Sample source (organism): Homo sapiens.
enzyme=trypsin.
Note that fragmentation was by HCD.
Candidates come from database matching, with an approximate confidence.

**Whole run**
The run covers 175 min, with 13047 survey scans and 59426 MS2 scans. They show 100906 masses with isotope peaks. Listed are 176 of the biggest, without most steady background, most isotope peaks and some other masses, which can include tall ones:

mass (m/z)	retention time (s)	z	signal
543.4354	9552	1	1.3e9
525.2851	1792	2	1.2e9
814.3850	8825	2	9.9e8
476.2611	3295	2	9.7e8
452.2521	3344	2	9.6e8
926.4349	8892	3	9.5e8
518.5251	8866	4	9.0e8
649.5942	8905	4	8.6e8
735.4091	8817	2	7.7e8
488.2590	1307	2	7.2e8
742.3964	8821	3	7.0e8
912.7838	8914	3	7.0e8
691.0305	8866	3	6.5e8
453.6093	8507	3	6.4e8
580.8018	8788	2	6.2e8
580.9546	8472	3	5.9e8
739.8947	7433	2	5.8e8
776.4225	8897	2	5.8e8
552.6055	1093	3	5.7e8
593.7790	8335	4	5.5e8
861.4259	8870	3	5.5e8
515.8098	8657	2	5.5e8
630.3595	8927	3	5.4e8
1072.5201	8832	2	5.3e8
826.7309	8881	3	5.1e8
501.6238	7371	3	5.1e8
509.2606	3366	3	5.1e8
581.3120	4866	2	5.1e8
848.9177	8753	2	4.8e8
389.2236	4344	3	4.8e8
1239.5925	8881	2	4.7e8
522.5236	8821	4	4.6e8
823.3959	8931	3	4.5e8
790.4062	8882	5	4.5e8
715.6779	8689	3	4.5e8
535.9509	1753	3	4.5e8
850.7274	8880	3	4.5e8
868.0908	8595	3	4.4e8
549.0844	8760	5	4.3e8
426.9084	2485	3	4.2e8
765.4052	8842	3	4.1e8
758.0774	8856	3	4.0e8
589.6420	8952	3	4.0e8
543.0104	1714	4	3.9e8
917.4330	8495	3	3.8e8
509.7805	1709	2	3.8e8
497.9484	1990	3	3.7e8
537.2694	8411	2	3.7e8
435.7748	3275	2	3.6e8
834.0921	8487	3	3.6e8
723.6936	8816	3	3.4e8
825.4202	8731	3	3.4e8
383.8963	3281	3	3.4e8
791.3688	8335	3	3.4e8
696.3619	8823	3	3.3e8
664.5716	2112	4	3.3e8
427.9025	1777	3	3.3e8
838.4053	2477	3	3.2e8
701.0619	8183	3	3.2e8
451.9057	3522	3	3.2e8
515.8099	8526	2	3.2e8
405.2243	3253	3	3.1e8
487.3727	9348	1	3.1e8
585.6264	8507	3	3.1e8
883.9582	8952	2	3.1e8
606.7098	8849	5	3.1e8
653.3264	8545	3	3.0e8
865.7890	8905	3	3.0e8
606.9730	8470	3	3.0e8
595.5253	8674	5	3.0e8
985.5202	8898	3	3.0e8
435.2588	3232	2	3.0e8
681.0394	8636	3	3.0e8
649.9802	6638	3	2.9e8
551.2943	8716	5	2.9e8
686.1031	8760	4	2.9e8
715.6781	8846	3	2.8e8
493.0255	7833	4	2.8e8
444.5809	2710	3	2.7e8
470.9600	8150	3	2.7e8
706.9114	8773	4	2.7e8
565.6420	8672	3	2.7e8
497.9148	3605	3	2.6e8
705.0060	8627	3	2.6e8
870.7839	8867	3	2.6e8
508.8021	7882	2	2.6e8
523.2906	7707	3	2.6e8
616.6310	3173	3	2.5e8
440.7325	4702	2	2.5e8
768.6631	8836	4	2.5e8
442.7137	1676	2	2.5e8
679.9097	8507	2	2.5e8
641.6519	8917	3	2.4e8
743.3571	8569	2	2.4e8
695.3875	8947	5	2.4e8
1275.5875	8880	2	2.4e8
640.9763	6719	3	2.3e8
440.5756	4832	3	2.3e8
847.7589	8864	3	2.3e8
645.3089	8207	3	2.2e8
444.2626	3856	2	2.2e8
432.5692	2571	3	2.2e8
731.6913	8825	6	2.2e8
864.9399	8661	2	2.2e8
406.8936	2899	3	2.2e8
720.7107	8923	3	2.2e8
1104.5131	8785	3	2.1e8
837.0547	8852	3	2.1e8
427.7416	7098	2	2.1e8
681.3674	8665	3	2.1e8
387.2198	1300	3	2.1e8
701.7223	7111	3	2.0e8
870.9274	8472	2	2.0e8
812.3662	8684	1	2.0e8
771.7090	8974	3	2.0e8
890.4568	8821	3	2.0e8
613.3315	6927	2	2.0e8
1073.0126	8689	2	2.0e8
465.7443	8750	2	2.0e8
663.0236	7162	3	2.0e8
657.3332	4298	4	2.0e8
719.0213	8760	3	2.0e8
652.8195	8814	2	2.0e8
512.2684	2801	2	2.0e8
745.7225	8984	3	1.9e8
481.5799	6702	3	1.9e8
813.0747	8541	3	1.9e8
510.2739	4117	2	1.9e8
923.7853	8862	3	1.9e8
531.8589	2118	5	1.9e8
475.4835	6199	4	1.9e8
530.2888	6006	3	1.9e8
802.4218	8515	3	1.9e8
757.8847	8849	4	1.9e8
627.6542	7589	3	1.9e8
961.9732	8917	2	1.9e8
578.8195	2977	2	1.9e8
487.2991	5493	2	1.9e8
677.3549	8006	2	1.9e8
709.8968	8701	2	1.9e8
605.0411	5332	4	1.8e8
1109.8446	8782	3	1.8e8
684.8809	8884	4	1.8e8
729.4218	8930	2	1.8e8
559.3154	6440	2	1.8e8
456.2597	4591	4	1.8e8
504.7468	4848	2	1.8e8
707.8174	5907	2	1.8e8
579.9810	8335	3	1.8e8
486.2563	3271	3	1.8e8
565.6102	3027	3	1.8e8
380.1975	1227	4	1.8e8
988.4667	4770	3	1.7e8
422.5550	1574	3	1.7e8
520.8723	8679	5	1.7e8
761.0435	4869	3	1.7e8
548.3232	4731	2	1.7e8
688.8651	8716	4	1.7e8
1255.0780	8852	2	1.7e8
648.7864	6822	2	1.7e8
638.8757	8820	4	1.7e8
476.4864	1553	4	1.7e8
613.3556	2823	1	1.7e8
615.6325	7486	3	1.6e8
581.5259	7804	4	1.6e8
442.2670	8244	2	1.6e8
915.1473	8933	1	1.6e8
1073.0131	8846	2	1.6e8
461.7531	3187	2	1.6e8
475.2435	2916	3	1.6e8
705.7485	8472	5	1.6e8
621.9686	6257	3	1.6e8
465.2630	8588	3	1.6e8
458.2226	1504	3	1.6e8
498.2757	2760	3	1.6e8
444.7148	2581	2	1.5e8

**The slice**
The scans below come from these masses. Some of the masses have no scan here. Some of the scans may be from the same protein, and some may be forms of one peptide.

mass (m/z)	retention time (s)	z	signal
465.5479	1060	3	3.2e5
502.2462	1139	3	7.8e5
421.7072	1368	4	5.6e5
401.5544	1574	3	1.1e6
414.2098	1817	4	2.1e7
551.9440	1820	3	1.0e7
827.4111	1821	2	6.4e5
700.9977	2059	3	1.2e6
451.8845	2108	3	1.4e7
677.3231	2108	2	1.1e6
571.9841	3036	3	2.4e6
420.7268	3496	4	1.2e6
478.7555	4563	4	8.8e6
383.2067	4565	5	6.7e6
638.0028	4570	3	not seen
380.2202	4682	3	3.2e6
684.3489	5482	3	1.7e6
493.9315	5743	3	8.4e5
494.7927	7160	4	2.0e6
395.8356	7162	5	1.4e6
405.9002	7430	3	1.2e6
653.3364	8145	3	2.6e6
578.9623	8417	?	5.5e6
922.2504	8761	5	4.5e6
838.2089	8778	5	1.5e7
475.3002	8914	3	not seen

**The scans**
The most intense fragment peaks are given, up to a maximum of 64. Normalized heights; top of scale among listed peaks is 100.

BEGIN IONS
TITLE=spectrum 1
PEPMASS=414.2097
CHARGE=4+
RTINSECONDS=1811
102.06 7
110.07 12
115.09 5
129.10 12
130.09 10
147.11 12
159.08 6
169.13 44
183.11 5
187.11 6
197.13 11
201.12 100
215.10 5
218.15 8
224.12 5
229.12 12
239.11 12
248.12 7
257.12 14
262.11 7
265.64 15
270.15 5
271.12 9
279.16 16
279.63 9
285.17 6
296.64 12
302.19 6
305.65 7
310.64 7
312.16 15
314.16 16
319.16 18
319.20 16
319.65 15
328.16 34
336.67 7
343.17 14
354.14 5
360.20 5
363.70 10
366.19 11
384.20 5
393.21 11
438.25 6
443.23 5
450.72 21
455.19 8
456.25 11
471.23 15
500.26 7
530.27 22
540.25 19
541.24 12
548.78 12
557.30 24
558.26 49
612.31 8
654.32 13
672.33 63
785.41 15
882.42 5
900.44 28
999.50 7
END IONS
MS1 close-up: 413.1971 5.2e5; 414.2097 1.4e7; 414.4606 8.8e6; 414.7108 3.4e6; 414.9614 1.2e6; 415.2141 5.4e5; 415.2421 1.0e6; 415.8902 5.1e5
Peaks accounted for: [(147.11, "y1 +K"), (218.15, "y2 +A"), (319.20, "y3 +T"), (456.25, "y4 +H"), (557.30, "y5 +T"), (279.16, "y5^2+"), (672.33, "y6 +D"), (336.67, "y6^2+"), (785.41, "y7 +I"), (393.21, "y7^2+"), (900.44, "y8 +D"), (450.72, "y8^2+"), (999.50, "y9 +V"), (500.26, "y9^2+"), (548.78, "y10^2+ +P"), (366.19, "y10^3+"), (343.17, "b3 +GER"), (471.23, "b4 +Q"), (558.26, "b5 +S"), (279.63, "b5^2+"), (328.16, "b6^2+ +P"), (129.10, "y1-H2O"), (130.09, "y1-NH3"), (201.12, "y2-NH3"), (438.25, "y4-H2O"), (270.15, "y5-H2O^2+"), (654.32, "y6-H2O"), (384.20, "y7-H2O^2+"), (540.25, "b5-H2O"), (541.24, "b5-NH3"), (271.12, "b5-NH3^2+"), (319.16, "b6-H2O^2+"), (319.65, "b6-NH3^2+"), (159.08, "a2"), (443.23, "a4"), (530.27, "a5"), (169.13, "PV-CO internal"), (187.11, "VD-CO internal"), (197.13, "PV internal"), (215.10, "VD internal"), (229.12, "DI internal"), (239.11, "TH internal"), (285.17, "RQ internal"), (312.16, "PVD internal"), (354.14, "DTH internal"), (455.19, "DTHT internal"), (102.06, "Imm-E"), (110.07, "Imm-H")]
Sequence: GERQSPVDIDTHTAK
Conf.: secure
Source protein: Carbonic anhydrase 2 (CA2, P00918)

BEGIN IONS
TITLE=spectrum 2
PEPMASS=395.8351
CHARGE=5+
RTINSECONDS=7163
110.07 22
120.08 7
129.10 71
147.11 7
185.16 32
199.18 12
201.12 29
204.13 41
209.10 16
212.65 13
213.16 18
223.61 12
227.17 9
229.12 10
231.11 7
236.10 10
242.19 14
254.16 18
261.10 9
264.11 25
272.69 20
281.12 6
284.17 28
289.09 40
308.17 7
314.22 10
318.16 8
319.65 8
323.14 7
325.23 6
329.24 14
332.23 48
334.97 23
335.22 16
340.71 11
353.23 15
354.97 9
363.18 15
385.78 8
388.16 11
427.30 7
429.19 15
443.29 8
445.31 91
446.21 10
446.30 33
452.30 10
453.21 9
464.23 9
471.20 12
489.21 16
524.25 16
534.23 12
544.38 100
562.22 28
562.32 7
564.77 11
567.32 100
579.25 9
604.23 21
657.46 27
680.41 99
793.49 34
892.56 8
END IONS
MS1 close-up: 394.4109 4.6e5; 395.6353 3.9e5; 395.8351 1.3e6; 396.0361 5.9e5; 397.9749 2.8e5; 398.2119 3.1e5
Peaks accounted for: [(147.11, "y1 +K"), (204.13, "y2 +G"), (332.23, "y3 +K"), (445.31, "y4 +I"), (544.38, "y5 +V"), (272.69, "y5^2+"), (657.46, "y6 +L"), (329.24, "y6^2+"), (385.78, "y7^2+ +L"), (443.29, "y8^2+ +D"), (446.30, "y12^3+"), (323.14, "b3 +NAH"), (319.65, "b6^2+ +VTD"), (129.10, "y1-H2O"), (314.22, "y3-H2O"), (427.30, "y4-H2O"), (308.17, "AHV internal"), (353.23, "PRV internal"), (452.30, "PRVV internal"), (453.21, "HVTD internal"), (567.32, "PRVVD internal"), (680.41, "PRVVDL internal"), (110.07, "Imm-H")]
Sequence: NAHVTDPRVVDLLVIKGK with an M+1 precursor
Conf.: secure
Source protein: NADH dehydrogenase [ubiquinone] 1 alpha subcomplex subunit 6 (NDUFA6, P56556)

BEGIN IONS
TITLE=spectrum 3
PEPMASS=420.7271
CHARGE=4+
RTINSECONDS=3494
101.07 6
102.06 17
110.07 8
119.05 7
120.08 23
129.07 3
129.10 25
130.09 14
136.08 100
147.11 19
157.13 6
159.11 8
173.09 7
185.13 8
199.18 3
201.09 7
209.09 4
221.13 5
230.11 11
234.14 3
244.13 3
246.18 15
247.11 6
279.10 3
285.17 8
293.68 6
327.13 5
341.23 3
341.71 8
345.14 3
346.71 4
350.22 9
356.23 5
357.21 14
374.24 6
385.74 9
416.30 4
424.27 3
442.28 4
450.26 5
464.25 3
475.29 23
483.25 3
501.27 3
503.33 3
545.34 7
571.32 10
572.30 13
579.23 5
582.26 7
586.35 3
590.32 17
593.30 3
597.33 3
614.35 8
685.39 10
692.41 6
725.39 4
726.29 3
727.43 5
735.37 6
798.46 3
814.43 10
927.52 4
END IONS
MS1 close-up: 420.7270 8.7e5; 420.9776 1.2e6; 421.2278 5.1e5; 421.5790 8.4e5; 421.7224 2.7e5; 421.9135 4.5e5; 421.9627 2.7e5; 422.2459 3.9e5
Peaks accounted for: [(147.11, "y1 +K"), (246.18, "y2 +V"), (374.24, "y3 +Q"), (475.29, "y4 +T"), (590.32, "y5 +D"), (244.13, "b2 +KD"), (501.27, "b4 +KE"), (614.35, "b5 +I"), (727.43, "b6 +I"), (927.52, "b8 +AE"), (129.10, "y1-H2O"), (130.09, "y1-NH3"), (356.23, "y3-H2O"), (357.21, "y3-NH3"), (572.30, "y5-H2O"), (735.37, "y6-H2O"), (483.25, "b4-H2O"), (597.33, "b5-NH3"), (586.35, "a5"), (157.13, "IA-CO internal"), (173.09, "AE-CO internal"), (185.13, "IA internal"), (201.09, "AE internal"), (230.11, "TQ internal"), (279.10, "YD internal"), (327.13, "DTQ-H2O internal"), (345.14, "DTQ internal"), (101.07, "Imm-Q"), (102.06, "Imm-E"), (136.08, "Imm-Y")]
Sequence: KDKEIIAEYDTQVK
Conf.: secure
Source protein: SLIT-ROBO Rho GTPase-activating protein 2 (SRGAP2, O75044) (or a close relative)

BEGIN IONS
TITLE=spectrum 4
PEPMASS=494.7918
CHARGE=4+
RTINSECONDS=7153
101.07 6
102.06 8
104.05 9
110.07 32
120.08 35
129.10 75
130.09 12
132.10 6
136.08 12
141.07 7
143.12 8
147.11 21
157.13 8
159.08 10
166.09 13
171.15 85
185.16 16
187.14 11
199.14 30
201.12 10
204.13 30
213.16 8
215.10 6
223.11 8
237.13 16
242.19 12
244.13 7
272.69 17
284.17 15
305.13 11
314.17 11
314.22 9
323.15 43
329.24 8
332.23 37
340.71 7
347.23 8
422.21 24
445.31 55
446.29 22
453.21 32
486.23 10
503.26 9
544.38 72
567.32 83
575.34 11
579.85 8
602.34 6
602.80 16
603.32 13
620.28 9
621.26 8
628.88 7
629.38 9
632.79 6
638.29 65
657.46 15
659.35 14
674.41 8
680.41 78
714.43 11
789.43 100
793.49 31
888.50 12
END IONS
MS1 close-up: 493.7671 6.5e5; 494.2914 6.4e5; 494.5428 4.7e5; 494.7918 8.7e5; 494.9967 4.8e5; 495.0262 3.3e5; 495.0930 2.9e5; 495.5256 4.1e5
Peaks accounted for: [(147.11, "y1 +K"), (204.13, "y2 +G"), (332.23, "y3 +K"), (445.31, "y4 +I"), (544.38, "y5 +V"), (272.69, "y5^2+"), (657.46, "y6 +L"), (329.24, "y6^2+"), (446.29, "y12^3+"), (323.15, "b3 +NAH"), (422.21, "b4 +V"), (638.29, "b6 +TD"), (602.80, "b11^2+"), (659.35, "b12^2+ +L"), (129.10, "y1-H2O"), (130.09, "y1-NH3"), (314.22, "y3-H2O"), (305.13, "b3-H2O"), (620.28, "b6-H2O"), (621.26, "b6-NH3"), (314.17, "VVD internal"), (453.21, "HVTD internal"), (567.32, "PRVVD internal"), (680.41, "PRVVDL internal"), (110.07, "Imm-H")]
Sequence: NAHVTDPRVVDLLVIKGK with an M+2 precursor
Conf.: secure
Source protein: NADH dehydrogenase [ubiquinone] 1 alpha subcomplex subunit 6 (NDUFA6, P56556)

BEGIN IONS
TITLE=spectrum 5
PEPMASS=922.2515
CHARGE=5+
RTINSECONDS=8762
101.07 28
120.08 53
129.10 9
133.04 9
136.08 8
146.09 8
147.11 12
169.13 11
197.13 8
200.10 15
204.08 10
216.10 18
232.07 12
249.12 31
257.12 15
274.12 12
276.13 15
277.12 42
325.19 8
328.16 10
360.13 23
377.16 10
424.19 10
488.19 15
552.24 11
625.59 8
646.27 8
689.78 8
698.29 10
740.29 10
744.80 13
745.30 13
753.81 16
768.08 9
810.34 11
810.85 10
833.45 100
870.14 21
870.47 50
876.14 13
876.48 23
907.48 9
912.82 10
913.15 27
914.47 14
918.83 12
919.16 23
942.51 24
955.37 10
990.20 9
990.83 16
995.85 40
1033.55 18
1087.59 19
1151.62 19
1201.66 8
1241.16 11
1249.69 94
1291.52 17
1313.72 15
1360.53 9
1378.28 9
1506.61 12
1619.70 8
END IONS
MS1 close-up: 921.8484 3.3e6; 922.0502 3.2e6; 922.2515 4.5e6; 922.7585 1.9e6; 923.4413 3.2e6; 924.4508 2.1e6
Peaks accounted for: [(147.11, "y1 +K"), (1087.59, "y18^2+"), (1151.62, "y19^2+ +Q"), (768.08, "y19^3+"), (1249.69, "y21^2+ +PV"), (833.45, "y21^3+"), (1313.72, "y22^2+ +Q"), (876.14, "y22^3+"), (918.83, "y23^3+ +Q"), (942.51, "y24^3+ +A"), (995.85, "y25^3+ +C[Carbamidomethyl]"), (1033.55, "y26^3+ +L"), (277.12, "b2 +FE"), (424.19, "b3 +F"), (552.24, "b4 +Q"), (1291.52, "b11"), (646.27, "b11^2+"), (689.78, "b12^2+ +S"), (1506.61, "b13 +Q"), (753.81, "b13^2+"), (1619.70, "b14 +L"), (810.34, "b14^2+"), (129.10, "y1-H2O"), (1241.16, "y21-NH3^2+"), (1360.53, "b12-H2O"), (744.80, "b13-H2O^2+"), (745.30, "b13-NH3^2+"), (249.12, "a2"), (169.13, "PV-CO internal"), (197.13, "PV internal"), (200.10, "AQ internal"), (204.08, "C[Carbamidomethyl]A-CO internal"), (216.10, "SQ internal"), (232.07, "C[Carbamidomethyl]A internal"), (257.12, "QQ internal"), (274.12, "LC[Carbamidomethyl] internal"), (276.13, "FQ internal"), (325.19, "QPV internal"), (328.16, "AQQ internal"), (360.13, "C[Carbamidomethyl]AQ internal"), (488.19, "C[Carbamidomethyl]AQQ internal"), (101.07, "Imm-Q"), (120.08, "Imm-F"), (133.04, "Imm-C(cam)"), (876.48, "y22^3+ M+1"), (919.16, "y23^3+ M+1")]
Sequence: FEFQPHMGDMASQLC[Carbamidomethyl]AQQPVQSELVQRC[Carbamidomethyl]QQLQSRLSTLK with an M+3 precursor
Conf.: probable
Source protein: SLIT-ROBO Rho GTPase-activating protein 2 (SRGAP2, O75044) (or a close relative)

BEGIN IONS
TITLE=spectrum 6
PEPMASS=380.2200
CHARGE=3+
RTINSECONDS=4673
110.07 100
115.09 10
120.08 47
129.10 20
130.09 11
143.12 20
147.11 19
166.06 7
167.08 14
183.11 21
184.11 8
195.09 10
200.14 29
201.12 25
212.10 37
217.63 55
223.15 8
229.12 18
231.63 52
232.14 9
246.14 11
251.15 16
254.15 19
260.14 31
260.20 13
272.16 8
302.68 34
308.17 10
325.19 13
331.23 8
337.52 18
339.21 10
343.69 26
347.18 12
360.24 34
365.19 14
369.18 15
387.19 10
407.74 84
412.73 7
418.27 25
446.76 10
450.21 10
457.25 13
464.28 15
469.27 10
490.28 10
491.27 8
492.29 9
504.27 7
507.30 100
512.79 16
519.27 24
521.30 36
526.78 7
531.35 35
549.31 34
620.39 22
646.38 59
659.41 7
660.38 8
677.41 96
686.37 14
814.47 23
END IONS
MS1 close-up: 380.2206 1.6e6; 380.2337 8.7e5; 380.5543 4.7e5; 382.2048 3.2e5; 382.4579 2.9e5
Peaks accounted for: [(147.11, "y1 +K"), (360.24, "y3 +GR"), (507.30, "y4 +F"), (254.15, "y4^2+"), (620.39, "y5 +L"), (677.41, "y6 +G"), (339.21, "y6^2+"), (814.47, "y7 +H"), (407.74, "y7^2+"), (272.16, "y7^3+"), (464.28, "y8^2+ +L"), (521.30, "y9^2+ +N"), (212.10, "b2 +PN"), (325.19, "b3 +L"), (231.63, "b4^2+ +H"), (519.27, "b5 +G"), (260.14, "b5^2+"), (129.10, "y1-H2O"), (130.09, "y1-NH3"), (490.28, "y4-NH3"), (660.38, "y6-NH3"), (512.79, "y9-NH3^2+"), (308.17, "b6-NH3^2+"), (184.11, "a2"), (491.27, "a5"), (195.09, "HG internal"), (223.15, "LH-CO internal"), (251.15, "LH internal"), (365.19, "NLH internal"), (110.07, "Imm-H"), (120.08, "Imm-F")]
Sequence: PNLHGLFGRK
Conf.: secure
Source protein: Cytochrome c (CYCS, P99999)

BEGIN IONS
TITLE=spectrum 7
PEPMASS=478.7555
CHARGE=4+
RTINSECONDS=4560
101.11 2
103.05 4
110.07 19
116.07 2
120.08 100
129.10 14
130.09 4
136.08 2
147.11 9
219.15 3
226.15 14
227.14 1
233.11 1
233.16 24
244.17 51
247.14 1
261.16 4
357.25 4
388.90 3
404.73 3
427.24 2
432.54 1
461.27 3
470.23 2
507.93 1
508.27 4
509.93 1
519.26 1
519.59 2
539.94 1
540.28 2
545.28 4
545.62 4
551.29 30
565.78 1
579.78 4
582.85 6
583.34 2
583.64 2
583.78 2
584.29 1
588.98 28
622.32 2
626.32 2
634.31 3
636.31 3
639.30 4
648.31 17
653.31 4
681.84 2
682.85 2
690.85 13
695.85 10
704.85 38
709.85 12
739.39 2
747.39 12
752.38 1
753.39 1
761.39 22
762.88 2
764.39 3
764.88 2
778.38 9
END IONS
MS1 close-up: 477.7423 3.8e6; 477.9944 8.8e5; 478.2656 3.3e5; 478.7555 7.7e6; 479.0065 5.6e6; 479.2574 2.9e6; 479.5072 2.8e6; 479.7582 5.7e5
Peaks accounted for: [(147.11, "y1 +K"), (244.17, "y2 +P"), (357.25, "y3 +L"), (582.85, "y10^2+"), (388.90, "y10^3+"), (427.24, "y11^3+ +D"), (508.27, "y13^3+ +NE"), (551.29, "y14^3+ +E"), (588.98, "y15^3+ +L"), (261.16, "b2 +FL"), (653.31, "b11^2+"), (709.85, "b12^2+ +L"), (778.38, "b13^2+ +H"), (519.26, "b13^3+"), (129.10, "y1-H2O"), (130.09, "y1-NH3"), (226.15, "y2-H2O"), (227.14, "y2-NH3"), (753.39, "y13-NH3^2+"), (233.16, "a2"), (101.11, "Imm-K"), (110.07, "Imm-H"), (120.08, "Imm-F"), (519.59, "b13^3+ M+1")]
Sequence: FLENEDRRSASLHLPK
Conf.: secure
Source protein: Alpha-1-antitrypsin (SERPINA1, P01009)

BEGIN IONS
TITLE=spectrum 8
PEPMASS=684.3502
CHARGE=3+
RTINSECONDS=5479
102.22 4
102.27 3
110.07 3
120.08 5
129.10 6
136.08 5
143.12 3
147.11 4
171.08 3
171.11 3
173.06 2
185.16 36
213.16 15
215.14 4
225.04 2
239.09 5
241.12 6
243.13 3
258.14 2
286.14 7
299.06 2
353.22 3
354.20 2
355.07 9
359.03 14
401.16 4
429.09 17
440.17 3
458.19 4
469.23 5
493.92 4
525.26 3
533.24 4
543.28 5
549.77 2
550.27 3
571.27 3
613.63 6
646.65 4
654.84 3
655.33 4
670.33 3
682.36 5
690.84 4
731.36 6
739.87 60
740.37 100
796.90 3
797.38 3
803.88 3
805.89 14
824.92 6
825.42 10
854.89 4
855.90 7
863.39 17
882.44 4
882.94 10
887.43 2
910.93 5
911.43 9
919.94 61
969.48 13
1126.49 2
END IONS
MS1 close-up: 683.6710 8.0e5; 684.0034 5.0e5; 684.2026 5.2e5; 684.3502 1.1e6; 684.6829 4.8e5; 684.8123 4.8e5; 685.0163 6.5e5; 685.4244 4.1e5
Peaks accounted for: [(147.11, "y1 +K"), (740.37, "y12^2+"), (805.89, "y13^2+ +M"), (863.39, "y14^2+ +D"), (919.94, "y15^2+ +L"), (613.63, "y15^3+"), (969.48, "y16^2+ +V"), (646.65, "y16^3+"), (213.16, "b2 +LV"), (129.10, "y1-H2O"), (731.36, "y12-H2O^2+"), (854.89, "y14-NH3^2+"), (910.93, "y15-H2O^2+"), (911.43, "y15-NH3^2+"), (185.16, "a2")]
Sequence: LVLDMDSSRTRWQQTSK
Conf.: probable
Source protein: Rho GTPase-activating protein 44 (ARHGAP44, Q17R89)

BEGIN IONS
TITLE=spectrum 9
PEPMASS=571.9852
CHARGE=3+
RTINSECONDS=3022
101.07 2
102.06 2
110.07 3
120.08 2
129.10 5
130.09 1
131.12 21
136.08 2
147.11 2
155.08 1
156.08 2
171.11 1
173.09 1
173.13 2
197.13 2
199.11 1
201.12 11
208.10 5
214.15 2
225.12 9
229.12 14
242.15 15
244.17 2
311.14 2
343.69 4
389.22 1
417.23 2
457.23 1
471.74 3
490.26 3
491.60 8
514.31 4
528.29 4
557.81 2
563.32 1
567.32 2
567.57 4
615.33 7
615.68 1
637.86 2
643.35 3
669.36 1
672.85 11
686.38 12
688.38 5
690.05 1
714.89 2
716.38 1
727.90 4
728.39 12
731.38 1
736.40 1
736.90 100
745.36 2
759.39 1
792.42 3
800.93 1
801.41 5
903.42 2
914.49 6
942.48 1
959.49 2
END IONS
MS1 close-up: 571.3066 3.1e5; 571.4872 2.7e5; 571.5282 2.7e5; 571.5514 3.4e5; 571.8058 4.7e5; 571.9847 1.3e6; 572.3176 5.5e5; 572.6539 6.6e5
Peaks accounted for: [(147.11, "y1 +K"), (244.17, "y2 +P"), (514.31, "y4 +NR"), (643.35, "y5 +E"), (637.86, "y10^2+"), (688.38, "y11^2+ +T"), (736.90, "y12^2+ +P"), (491.60, "y12^3+"), (800.93, "y13^2+ +Q"), (242.15, "b2 +LQ"), (129.10, "y1-H2O"), (130.09, "y1-NH3"), (727.90, "y12-H2O^2+"), (728.39, "y12-NH3^2+"), (792.42, "y13-NH3^2+"), (225.12, "b2-NH3"), (214.15, "a2"), (171.11, "PT-CO internal"), (173.13, "TV-CO internal"), (199.11, "PT internal"), (201.12, "TV internal"), (229.12, "VE internal"), (731.38, "PTVRNY internal"), (101.07, "Imm-Q"), (102.06, "Imm-E"), (136.08, "Imm-Y")]
Sequence: LQPTVRNYVENRPK
Conf.: secure
Source protein: Mitogen-activated protein kinase 10 (MAPK10, P53779) (or a close relative)

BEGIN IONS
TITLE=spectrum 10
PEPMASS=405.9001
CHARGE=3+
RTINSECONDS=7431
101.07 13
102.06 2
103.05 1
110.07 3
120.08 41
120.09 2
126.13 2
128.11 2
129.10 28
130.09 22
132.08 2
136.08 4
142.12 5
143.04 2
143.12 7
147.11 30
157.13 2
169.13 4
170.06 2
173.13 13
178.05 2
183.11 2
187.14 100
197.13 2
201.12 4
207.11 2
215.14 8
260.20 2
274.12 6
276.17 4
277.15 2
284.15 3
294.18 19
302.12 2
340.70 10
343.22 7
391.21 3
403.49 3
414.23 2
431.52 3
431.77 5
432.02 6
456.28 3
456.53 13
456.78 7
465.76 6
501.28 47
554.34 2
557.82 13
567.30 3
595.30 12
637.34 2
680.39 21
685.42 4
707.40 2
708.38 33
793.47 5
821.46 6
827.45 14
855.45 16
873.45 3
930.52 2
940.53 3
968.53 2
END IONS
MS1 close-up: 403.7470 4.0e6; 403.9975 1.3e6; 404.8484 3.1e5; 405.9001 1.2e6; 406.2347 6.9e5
Peaks accounted for: [(147.11, "y1 +K"), (294.18, "y2 +F"), (930.52, "y7"), (465.76, "y7^2+"), (501.28, "y8^2+ +A"), (557.82, "y9^2+ +L"), (215.14, "b2 +TL"), (129.10, "y1-H2O"), (130.09, "y1-NH3"), (276.17, "y2-H2O"), (277.15, "y2-NH3"), (197.13, "b2-H2O"), (187.14, "a2"), (391.21, "AYR internal"), (120.08, "Imm-F"), (136.08, "Imm-Y")]
Sequence: TLAYRGFIFK
Conf.: secure
Source protein: ERI1 exoribonuclease 3 (ERI3, O43414)

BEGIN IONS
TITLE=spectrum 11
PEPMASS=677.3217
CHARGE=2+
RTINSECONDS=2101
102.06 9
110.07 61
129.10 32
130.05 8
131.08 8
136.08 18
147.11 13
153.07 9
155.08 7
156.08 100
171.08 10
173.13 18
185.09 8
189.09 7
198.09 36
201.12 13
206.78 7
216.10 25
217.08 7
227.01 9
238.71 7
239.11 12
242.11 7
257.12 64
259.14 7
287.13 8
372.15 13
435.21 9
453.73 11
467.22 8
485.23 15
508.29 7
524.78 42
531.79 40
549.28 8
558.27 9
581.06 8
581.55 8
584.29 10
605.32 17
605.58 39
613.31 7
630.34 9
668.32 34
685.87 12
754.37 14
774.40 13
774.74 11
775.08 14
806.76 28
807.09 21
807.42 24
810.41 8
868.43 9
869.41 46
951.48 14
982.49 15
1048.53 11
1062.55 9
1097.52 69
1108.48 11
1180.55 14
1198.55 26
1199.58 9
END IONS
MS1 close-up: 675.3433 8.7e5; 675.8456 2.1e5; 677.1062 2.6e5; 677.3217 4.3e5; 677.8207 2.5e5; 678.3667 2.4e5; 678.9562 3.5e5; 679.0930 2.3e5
Compared with scan 1, this peptide measures about 300.18 Da lighter. Recurring here: that scan's b5. Shifted by that mass: that scan's y4 to 156.08 (y1 here), y5 to 257.12 (y2 here), y6 to 372.15 (y3 here), y7 to 485.23 (y4 here).
Peaks accounted for: [(156.08, "y1 +H"), (257.12, "y2 +T"), (372.15, "y3 +D"), (485.23, "y4 +I"), (584.29, "y10^2+"), (558.27, "b5"), (754.37, "b7 +PV"), (869.41, "b8 +D"), (435.21, "b8^2+"), (982.49, "b9 +I"), (1097.52, "b10 +D"), (1198.55, "b11 +T"), (239.11, "y2-H2O"), (467.22, "y4-H2O"), (1180.55, "b11-H2O"), (668.32, "prec-H2O^2+"), (185.09, "SP internal"), (189.09, "DT-CO internal"), (198.09, "QS-H2O internal"), (216.10, "QS internal"), (217.08, "DT internal"), (102.06, "Imm-E"), (110.07, "Imm-H")]
Sequence: GERQSPVDIDTH
Conf.: secure
Source protein: Carbonic anhydrase 2 (CA2, P00918)

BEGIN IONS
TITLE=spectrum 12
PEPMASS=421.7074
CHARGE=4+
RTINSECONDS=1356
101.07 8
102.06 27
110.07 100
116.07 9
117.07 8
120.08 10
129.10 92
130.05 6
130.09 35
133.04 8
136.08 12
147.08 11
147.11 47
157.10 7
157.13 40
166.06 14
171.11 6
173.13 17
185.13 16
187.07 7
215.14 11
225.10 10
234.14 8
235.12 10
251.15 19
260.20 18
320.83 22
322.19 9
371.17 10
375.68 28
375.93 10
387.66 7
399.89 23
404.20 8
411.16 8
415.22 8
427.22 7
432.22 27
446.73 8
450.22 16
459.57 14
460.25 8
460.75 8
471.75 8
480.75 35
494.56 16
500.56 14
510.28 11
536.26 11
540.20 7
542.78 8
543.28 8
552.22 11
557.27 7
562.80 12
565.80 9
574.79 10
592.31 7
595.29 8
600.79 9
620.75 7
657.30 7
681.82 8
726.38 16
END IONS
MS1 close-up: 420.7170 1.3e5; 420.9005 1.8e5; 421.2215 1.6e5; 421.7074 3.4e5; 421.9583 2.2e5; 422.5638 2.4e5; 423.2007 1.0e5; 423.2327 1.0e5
Peaks accounted for: [(147.11, "y1 +K"), (260.20, "y2 +L"), (726.38, "y6"), (432.22, "y7^2+ +H"), (480.75, "y8^2+ +P"), (320.83, "y8^3+"), (681.82, "y12^2+"), (500.56, "y13^3+ +H"), (375.68, "y13^4+"), (185.13, "b2 +AL"), (322.19, "b3 +H"), (595.29, "b6 +SGE"), (129.10, "y1-H2O"), (130.09, "y1-NH3"), (471.75, "y8-H2O^2+"), (536.26, "y9-H2O^2+"), (600.79, "y10-H2O^2+"), (157.13, "a2"), (187.07, "GE internal"), (225.10, "HS internal"), (235.12, "PH internal"), (251.15, "LH internal"), (411.16, "HSGE internal"), (102.06, "Imm-E"), (110.07, "Imm-H"), (375.93, "y13^4+ M+1")]
Sequence: ALHSGEEPHAEEHLK
Conf.: secure
Source protein: Protein SON (SON, P18583)

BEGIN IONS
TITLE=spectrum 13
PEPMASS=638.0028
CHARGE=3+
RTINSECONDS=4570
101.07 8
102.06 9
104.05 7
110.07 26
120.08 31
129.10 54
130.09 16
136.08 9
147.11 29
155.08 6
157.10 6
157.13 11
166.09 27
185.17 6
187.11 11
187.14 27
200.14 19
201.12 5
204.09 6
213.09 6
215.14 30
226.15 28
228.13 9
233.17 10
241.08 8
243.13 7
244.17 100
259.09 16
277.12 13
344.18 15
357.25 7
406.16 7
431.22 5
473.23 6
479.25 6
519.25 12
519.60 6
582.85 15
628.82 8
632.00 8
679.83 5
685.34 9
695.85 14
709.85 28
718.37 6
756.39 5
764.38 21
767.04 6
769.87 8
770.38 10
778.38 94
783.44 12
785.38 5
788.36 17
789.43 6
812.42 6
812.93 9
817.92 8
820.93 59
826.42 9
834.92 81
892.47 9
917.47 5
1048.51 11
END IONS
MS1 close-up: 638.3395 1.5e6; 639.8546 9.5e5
The same neutral mass as scan 7, in a different charge state and at about the same time. Shared peaks include that scan's b12^2+, b13^2+, y1, y2, y3 and y10^2+.
Peaks accounted for: [(147.11, "y1 +K"), (244.17, "y2 +P"), (357.25, "y3 +L"), (582.85, "y10^2+"), (709.85, "b12^2+"), (778.38, "b13^2+ +H"), (834.92, "b14^2+ +L"), (129.10, "y1-H2O"), (130.09, "y1-NH3"), (226.15, "y2-H2O"), (817.92, "y14-NH3^2+"), (769.87, "b13-NH3^2+"), (233.17, "a2"), (632.00, "prec-H2O^3+"), (201.12, "SL internal"), (215.14, "LE-CO internal"), (243.13, "LE internal"), (102.06, "Imm-E"), (110.07, "Imm-H"), (120.08, "Imm-F"), (770.38, "b13-NH3^2+ M+1")]
Sequence: FLENEDRRSASLHLPK
Conf.: probable
Source protein: Alpha-1-antitrypsin (SERPINA1, P01009)

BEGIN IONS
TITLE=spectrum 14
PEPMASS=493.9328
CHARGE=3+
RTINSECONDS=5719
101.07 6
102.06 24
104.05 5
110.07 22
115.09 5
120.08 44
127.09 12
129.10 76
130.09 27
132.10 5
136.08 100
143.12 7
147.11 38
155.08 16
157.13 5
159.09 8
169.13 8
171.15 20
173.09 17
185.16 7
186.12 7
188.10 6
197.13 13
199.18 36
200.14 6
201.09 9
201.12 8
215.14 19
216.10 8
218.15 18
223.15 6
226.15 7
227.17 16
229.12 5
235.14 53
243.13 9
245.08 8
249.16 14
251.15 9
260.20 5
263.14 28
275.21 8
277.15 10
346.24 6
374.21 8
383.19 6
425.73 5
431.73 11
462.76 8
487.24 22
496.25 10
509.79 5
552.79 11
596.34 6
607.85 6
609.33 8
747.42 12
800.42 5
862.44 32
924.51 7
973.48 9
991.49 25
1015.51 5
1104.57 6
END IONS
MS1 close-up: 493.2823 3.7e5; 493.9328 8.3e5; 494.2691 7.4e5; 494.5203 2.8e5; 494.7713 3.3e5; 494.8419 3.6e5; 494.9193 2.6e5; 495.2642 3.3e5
Peaks accounted for: [(147.11, "y1 +K"), (275.21, "y2 +K"), (346.24, "y3 +A"), (747.42, "y7"), (374.21, "y7^2+"), (862.44, "y8 +N[Deamidated]"), (431.73, "y8^2+"), (991.49, "y9 +E"), (496.25, "y9^2+"), (1104.57, "y10 +L"), (552.79, "y10^2+"), (609.33, "y11^2+ +L"), (263.14, "b2 +VY"), (129.10, "y1-H2O"), (130.09, "y1-NH3"), (973.48, "y9-H2O"), (487.24, "y9-H2O^2+"), (235.14, "a2"), (199.18, "LL-CO internal"), (200.14, "AK internal"), (215.14, "LE-CO internal"), (227.17, "LL internal"), (243.13, "LE internal"), (245.08, "EN[Deamidated] internal"), (249.16, "YL-CO internal"), (277.15, "YL internal"), (102.06, "Imm-E"), (136.08, "Imm-Y")]
Sequence: VYLLEN[Deamidated]GAC[Carbamidomethyl]IAKK
Conf.: favoured
Other candidates: VYLLEN[Deamidated]GAC[Carbamidomethyl]LAKK (outside chance)
Leucine and isoleucine cannot be told apart here.
Source protein: Regulating synaptic membrane exocytosis protein 1 (RIMS1, Q86UR5) (or a close relative)

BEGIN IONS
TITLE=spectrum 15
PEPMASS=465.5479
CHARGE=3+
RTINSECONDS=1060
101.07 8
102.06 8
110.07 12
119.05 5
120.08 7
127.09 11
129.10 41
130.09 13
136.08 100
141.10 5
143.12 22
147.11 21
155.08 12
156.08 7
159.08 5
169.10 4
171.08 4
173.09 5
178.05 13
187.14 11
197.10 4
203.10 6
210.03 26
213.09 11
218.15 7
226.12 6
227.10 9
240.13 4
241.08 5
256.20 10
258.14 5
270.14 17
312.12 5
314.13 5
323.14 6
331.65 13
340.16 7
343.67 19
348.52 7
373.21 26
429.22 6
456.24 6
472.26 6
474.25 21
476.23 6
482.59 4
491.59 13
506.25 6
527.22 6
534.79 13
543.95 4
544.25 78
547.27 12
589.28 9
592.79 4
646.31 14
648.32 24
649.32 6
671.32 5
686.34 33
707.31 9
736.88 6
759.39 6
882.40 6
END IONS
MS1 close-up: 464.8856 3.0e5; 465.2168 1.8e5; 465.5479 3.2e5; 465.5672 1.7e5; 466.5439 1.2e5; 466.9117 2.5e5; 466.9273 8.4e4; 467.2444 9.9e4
Peaks accounted for: [(147.11, "y1 +K"), (373.21, "y3 +PE"), (474.25, "y4 +T"), (589.28, "y5 +D"), (686.34, "y6 +P"), (343.67, "y6^2+"), (429.22, "b4"), (544.25, "b5 +D"), (707.31, "b6 +Y"), (129.10, "y1-H2O"), (130.09, "y1-NH3"), (258.14, "y2-H2O"), (456.24, "y4-H2O"), (197.10, "b2-NH3"), (527.22, "b5-NH3"), (213.09, "PD internal"), (227.10, "PE internal"), (314.13, "PDT internal"), (101.07, "Imm-Q"), (102.06, "Imm-E"), (136.08, "Imm-Y")]
Sequence: GRSQDYPDTPEK with an M+2 precursor
Conf.: probable
Source protein: Regulating synaptic membrane exocytosis protein 1 (RIMS1, Q86UR5)

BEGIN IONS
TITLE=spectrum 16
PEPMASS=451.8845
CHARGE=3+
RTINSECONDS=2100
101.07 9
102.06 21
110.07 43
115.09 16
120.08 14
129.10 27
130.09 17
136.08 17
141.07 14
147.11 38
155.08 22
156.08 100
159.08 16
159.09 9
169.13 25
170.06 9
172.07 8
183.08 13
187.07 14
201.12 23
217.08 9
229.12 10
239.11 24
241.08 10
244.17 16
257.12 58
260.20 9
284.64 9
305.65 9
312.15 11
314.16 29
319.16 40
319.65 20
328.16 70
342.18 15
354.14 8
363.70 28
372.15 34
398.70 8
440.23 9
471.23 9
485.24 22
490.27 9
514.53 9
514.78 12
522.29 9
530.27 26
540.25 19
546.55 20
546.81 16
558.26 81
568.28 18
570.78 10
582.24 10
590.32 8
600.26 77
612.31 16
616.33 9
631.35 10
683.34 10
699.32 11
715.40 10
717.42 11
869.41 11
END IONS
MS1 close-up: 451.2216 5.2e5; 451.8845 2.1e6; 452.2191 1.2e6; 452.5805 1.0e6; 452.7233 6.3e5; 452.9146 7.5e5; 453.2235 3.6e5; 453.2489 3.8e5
Same neutral mass as scan 11, at another charge and at about the same time. Shared peaks include that scan's b5, b8, y1, y2, y3 and y4.
Peaks accounted for: [(156.08, "y1 +H"), (257.12, "y2 +T"), (372.15, "y3 +D"), (485.24, "y4 +I"), (600.26, "y5 +D"), (398.70, "y7^2+ +PV"), (187.07, "b2 +GE"), (471.23, "b4 +RQ"), (558.26, "b5 +S"), (328.16, "b6^2+ +P"), (869.41, "b8 +VD"), (239.11, "y2-H2O"), (354.14, "y3-H2O"), (540.25, "b5-H2O"), (319.16, "b6-H2O^2+"), (319.65, "b6-NH3^2+"), (159.08, "a2"), (530.27, "a5"), (201.12, "DI-CO internal"), (217.08, "DT internal"), (229.12, "DI internal"), (312.15, "PVD internal"), (101.07, "Imm-Q"), (102.06, "Imm-E"), (110.07, "Imm-H")]
Sequence: GERQSPVDIDTH
Conf.: secure
Source protein: Carbonic anhydrase 2 (CA2, P00918)

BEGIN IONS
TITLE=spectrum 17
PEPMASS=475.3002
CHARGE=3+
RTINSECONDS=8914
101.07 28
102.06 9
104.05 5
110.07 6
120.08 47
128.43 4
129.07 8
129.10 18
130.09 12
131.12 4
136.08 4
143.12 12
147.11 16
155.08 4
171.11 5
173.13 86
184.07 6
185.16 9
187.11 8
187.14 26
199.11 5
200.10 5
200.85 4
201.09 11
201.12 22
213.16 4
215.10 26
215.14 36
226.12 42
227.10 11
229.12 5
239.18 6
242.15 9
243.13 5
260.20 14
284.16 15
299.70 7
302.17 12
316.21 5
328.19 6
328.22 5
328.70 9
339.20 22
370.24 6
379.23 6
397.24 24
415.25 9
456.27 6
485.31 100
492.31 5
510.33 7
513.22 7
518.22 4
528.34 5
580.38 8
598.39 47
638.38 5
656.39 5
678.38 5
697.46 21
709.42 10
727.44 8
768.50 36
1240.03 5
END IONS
Peaks accounted for: [(147.11, "y1 +K"), (260.20, "y2 +I"), (485.31, "y4 +PQ"), (598.39, "y5 +L"), (299.70, "y5^2+"), (697.46, "y6 +V"), (768.50, "y7 +A"), (201.12, "b2 +SL"), (302.17, "b3 +T"), (415.25, "b4 +L"), (528.34, "b5 +L"), (656.39, "b6 +Q"), (727.44, "b7 +A"), (129.10, "y1-H2O"), (130.09, "y1-NH3"), (370.24, "y3-H2O"), (284.16, "b3-H2O"), (397.24, "b4-H2O"), (510.33, "b5-H2O"), (638.38, "b6-H2O"), (709.42, "b7-H2O"), (173.13, "a2"), (143.12, "AV-CO internal"), (171.11, "AV internal"), (185.16, "VL-CO internal"), (187.14, "LT-CO internal"), (200.10, "QA internal"), (213.16, "VL internal"), (215.14, "LT internal"), (226.12, "PQ internal"), (242.15, "LQ internal"), (328.22, "LTL internal"), (339.20, "LPQ internal"), (101.07, "Imm-Q")]
Sequence: SLTLLQAVLPQIK
Conf.: secure
Source protein: Rho GTPase-activating protein 44 (ARHGAP44, Q17R89)

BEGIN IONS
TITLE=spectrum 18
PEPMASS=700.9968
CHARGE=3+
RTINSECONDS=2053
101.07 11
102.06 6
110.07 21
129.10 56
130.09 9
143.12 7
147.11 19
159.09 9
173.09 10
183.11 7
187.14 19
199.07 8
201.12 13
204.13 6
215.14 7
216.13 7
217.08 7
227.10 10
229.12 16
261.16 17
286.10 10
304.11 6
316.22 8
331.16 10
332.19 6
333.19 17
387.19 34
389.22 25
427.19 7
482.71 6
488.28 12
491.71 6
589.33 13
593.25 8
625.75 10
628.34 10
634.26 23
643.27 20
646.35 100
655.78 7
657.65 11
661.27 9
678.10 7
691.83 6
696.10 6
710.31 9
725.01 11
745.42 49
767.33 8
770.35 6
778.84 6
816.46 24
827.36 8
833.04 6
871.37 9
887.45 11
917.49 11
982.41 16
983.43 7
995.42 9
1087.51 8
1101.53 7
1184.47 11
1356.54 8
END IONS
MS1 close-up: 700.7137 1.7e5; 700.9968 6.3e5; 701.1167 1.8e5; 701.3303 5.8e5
Peaks accounted for: [(147.11, "y1 +K"), (204.13, "y2 +G"), (261.16, "y3 +G"), (332.19, "y4 +A"), (389.22, "y5 +G"), (488.28, "y6 +V"), (589.33, "y7 +T"), (646.35, "y8 +G"), (745.42, "y9 +V"), (816.46, "y10 +A"), (917.49, "y11 +T"), (215.14, "b2 +TL"), (710.31, "b6"), (767.33, "b7 +G"), (982.41, "b9 +SQ"), (491.71, "b9^2+"), (1184.47, "b11 +SD"), (643.27, "b12^2+ +T"), (129.10, "y1-H2O"), (130.09, "y1-NH3"), (628.34, "y8-H2O"), (482.71, "b9-H2O^2+"), (634.26, "b12-H2O^2+"), (187.14, "a2"), (173.09, "TA internal"), (183.11, "TV-H2O internal"), (199.07, "DT-H2O internal"), (201.12, "TV internal"), (217.08, "DT internal"), (286.10, "SDT-H2O internal"), (304.11, "SDT internal"), (387.19, "DTAV internal"), (101.07, "Imm-Q"), (102.06, "Imm-E"), (110.07, "Imm-H")]
Sequence: TLEHNDGSQSDTAVGTVGAGGK
Conf.: secure
Source protein: Regulating synaptic membrane exocytosis protein 1 (RIMS1, Q86UR5)

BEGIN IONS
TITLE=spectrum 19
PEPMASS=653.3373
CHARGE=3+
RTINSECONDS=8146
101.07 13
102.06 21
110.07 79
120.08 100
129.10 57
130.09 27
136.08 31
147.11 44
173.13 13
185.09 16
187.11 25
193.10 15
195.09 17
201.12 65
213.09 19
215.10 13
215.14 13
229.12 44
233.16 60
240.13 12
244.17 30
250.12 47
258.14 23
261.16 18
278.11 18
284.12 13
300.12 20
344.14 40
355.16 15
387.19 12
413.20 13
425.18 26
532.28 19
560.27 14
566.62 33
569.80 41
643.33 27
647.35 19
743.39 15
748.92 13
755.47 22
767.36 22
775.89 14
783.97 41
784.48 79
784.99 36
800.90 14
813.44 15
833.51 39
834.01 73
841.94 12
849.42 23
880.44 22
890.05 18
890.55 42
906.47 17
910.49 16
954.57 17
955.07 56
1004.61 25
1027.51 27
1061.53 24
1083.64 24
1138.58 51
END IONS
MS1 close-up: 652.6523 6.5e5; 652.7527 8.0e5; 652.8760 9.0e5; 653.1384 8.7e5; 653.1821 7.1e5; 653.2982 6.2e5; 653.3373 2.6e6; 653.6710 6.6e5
Peaks accounted for: [(147.11, "y1 +K"), (1138.58, "y10"), (569.80, "y10^2+"), (643.33, "y11^2+ +F"), (743.39, "y13^2+ +SL"), (800.90, "y14^2+ +D"), (849.42, "y15^2+ +P"), (566.62, "y15^3+"), (261.16, "b2 +LF"), (560.27, "b5 +PDS"), (129.10, "y1-H2O"), (130.09, "y1-NH3"), (233.16, "a2"), (532.28, "a5"), (284.12, "PAD internal"), (300.12, "PDS internal"), (413.20, "PDSL internal"), (102.06, "Imm-E"), (110.07, "Imm-H"), (120.08, "Imm-F")]
Sequence: LFPDSLFPADSEHNKLK
Conf.: probable
Source protein: Mitogen-activated protein kinase 10 (MAPK10, P53779)

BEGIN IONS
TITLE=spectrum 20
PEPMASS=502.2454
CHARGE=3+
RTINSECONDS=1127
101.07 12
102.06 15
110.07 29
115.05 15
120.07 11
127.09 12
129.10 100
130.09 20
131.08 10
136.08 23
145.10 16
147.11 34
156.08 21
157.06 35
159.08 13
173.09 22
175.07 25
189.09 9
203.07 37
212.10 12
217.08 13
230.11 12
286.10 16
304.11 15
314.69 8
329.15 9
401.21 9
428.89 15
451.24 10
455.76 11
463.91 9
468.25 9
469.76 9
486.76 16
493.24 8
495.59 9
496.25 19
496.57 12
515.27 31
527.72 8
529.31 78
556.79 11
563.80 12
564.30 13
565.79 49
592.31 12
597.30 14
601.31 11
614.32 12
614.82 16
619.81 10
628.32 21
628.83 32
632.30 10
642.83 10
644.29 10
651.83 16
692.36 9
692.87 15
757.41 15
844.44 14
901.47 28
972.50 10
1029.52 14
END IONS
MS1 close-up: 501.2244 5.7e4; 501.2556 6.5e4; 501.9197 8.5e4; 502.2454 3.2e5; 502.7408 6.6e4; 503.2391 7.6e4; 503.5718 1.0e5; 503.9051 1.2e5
Peaks accounted for: [(147.11, "y1 +K"), (529.31, "y4 +PRE"), (314.69, "y5^2+ +V"), (757.41, "y6 +E"), (844.44, "y7 +S"), (901.47, "y8 +G"), (451.24, "y8^2+"), (972.50, "y9 +A"), (486.76, "y9^2+"), (1029.52, "y10 +G"), (515.27, "y10^2+"), (565.79, "y11^2+ +T"), (601.31, "y12^2+ +A"), (651.83, "y13^2+ +T"), (203.07, "b2 +SD"), (304.11, "b3 +T"), (129.10, "y1-H2O"), (130.09, "y1-NH3"), (556.79, "y11-H2O^2+"), (592.31, "y12-H2O^2+"), (642.83, "y13-H2O^2+"), (286.10, "b3-H2O"), (175.07, "a2"), (496.25, "prec-H2O^3+"), (496.57, "prec-NH3^3+"), (131.08, "TG-CO internal"), (145.10, "TA-CO internal"), (159.08, "TG internal"), (173.09, "TA internal"), (189.09, "DT-CO internal"), (212.10, "ATG-H2O internal"), (217.08, "DT internal"), (230.11, "ATG internal"), (102.06, "Imm-E")]
Sequence: SDTATGAGSEVPREK
Conf.: secure
Source protein: Regulating synaptic membrane exocytosis protein 1 (RIMS1, Q86UR5)

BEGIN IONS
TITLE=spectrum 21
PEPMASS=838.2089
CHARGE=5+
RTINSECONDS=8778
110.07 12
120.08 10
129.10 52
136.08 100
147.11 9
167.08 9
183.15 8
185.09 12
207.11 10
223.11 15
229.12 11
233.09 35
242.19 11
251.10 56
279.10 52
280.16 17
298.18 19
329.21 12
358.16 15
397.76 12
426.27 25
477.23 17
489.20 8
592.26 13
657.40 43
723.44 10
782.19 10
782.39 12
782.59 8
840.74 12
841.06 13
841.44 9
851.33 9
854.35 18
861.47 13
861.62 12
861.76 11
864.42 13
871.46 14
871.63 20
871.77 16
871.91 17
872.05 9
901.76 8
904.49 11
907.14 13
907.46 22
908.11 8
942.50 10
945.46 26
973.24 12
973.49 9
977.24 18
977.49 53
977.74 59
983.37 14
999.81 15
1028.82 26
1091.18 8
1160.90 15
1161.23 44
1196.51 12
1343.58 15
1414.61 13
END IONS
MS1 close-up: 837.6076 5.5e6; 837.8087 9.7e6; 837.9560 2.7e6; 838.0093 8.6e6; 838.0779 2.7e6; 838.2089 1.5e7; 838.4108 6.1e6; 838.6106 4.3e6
Peaks accounted for: [(147.11, "y1 +K"), (477.23, "y4 +SQD"), (592.26, "y5 +D"), (854.35, "y7 +FD"), (1196.51, "y10 +NVE"), (1343.58, "y11 +F"), (1414.61, "y12 +A"), (1091.18, "y29^3+"), (1161.23, "y31^3+ +PL"), (279.10, "b2 +YD"), (129.10, "y1-H2O"), (251.10, "a2"), (280.16, "PSL-H2O internal"), (298.18, "PSL internal"), (426.27, "PSLK internal"), (110.07, "Imm-H"), (120.08, "Imm-F"), (136.08, "Imm-Y")]
Sequence: YDPSLKPLSVSYDQATSLRILNN[Deamidated]GHAFNVEFDDSQDK with an M+2 precursor
Conf.: uncertain
Other candidates: YDPSLKPLSVSYDQATSLRILNNGHAFNVEFDDSQDK with an M+3 precursor (outside chance); YDPSLKPLSVSYDQATSLRILN[Deamidated]NGHAFNVEFDDSQDK with an M+2 precursor (outside chance)
Deamidation and a 13C precursor both add about 1 Da.
Source protein: Carbonic anhydrase 2 (CA2, P00918)

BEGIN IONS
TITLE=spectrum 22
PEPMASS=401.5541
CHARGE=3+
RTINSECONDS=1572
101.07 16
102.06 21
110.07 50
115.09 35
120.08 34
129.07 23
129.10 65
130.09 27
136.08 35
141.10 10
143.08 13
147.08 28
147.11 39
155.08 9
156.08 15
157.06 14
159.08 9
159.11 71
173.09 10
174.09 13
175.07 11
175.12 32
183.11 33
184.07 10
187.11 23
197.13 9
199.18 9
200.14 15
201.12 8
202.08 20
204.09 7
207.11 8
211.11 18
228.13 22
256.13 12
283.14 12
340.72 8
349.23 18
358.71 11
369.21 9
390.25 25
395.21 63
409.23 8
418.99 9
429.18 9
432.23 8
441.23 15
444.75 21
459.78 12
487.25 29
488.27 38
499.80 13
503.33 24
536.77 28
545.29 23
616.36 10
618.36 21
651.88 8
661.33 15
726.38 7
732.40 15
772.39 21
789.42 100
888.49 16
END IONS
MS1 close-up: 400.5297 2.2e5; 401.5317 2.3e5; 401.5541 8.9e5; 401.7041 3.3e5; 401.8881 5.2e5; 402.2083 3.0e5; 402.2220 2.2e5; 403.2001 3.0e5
Peaks accounted for: [(147.11, "y1 +K"), (390.25, "y3 +SR"), (503.33, "y4 +L"), (618.36, "y5 +D"), (732.40, "y6 +N"), (789.42, "y7 +G"), (395.21, "y7^2+"), (888.49, "y8 +V"), (444.75, "y8^2+"), (488.27, "y9^2+ +S"), (545.29, "y10^2+ +N"), (228.13, "b2 +LN"), (129.10, "y1-H2O"), (130.09, "y1-NH3"), (772.39, "y7-NH3"), (536.77, "y10-NH3^2+"), (211.11, "b2-NH3"), (200.14, "a2")]
Sequence: LNSVGNDLSRK
Conf.: secure
Source protein: Integrin beta-8 (ITGB8, P26012)

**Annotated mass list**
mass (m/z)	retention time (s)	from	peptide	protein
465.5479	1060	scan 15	GRSQDYPDTPEK with an M+2 precursor	RIMS1
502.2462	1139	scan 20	SDTATGAGSEVPREK	RIMS1
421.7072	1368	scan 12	ALHSGEEPHAEEHLK	SON
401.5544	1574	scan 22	LNSVGNDLSRK	ITGB8
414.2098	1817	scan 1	GERQSPVDIDTHTAK	CA2
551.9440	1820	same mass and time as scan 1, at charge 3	GERQSPVDIDTHTAK	CA2
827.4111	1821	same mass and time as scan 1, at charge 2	GERQSPVDIDTHTAK	CA2
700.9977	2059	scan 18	TLEHNDGSQSDTAVGTVGAGGK	RIMS1
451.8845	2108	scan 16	GERQSPVDIDTH	CA2
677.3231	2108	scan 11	GERQSPVDIDTH	CA2
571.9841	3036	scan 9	LQPTVRNYVENRPK	MAPK10 (or a close relative)
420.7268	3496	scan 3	KDKEIIAEYDTQVK	SRGAP2 (or a close relative)
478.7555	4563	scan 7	FLENEDRRSASLHLPK	SERPINA1
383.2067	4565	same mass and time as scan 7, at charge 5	FLENEDRRSASLHLPK	SERPINA1
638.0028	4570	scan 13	FLENEDRRSASLHLPK	SERPINA1
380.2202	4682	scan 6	PNLHGLFGRK	CYCS
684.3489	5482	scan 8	LVLDMDSSRTRWQQTSK	ARHGAP44
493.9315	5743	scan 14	VYLLEN[Deamidated]GAC[Carbamidomethyl]IAKK (I or L uncertain)	RIMS1 (or a close relative)
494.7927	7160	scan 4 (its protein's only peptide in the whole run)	NAHVTDPRVVDLLVIKGK with an M+2 precursor	NDUFA6 (rests on one peptide)
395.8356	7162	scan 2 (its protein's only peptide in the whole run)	NAHVTDPRVVDLLVIKGK with an M+1 precursor	NDUFA6 (rests on one peptide)
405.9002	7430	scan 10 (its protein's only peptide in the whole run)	TLAYRGFIFK	ERI3 (rests on one peptide)
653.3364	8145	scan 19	LFPDSLFPADSEHNKLK	MAPK10
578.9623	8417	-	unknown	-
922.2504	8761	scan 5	FEFQPHMGDMASQLC[Carbamidomethyl]AQQPVQSELVQRC[Carbamidomethyl]QQLQSRLSTLK with an M+3 precursor	SRGAP2 (or a close relative)
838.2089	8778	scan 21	YDPSLKPLSVSYDQATSLRILNN[Deamidated]GHAFNVEFDDSQDK with an M+2 precursor (uncertain)	CA2
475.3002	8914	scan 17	SLTLLQAVLPQIK	ARHGAP44

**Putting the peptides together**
- Scans 1, 11, 16 and 21: 3 peptides of Carbonic anhydrase 2 (CA2, P00918). These scans cover residues 25-76 of its 260 residues.
- Scans 3 and 5: 2 peptides of SLIT-ROBO Rho GTPase-activating protein 2 (SRGAP2, O75044). These scans cover residues 9-22 and 343-381 of its 1071 residues. Each could also come from a close relative.
- Scans 8 and 17: 2 peptides of Rho GTPase-activating protein 44 (ARHGAP44, Q17R89). These scans cover residues 145-161 and 229-241 of its 818 residues.
- Scans 9 and 19: 2 peptides of Mitogen-activated protein kinase 10 (MAPK10, P53779). These scans cover residues 290-303 and 312-328 of its 464 residues. 1 of the peptides could also come from a close relative.
- Scans 14, 15, 18 and 20: 4 peptides of Regulating synaptic membrane exocytosis protein 1 (RIMS1, Q86UR5). These scans cover residues 194-208, 322-333, 1407-1428 and 1579-1591 of its 1692 residues. 1 of the peptides could also come from a close relative.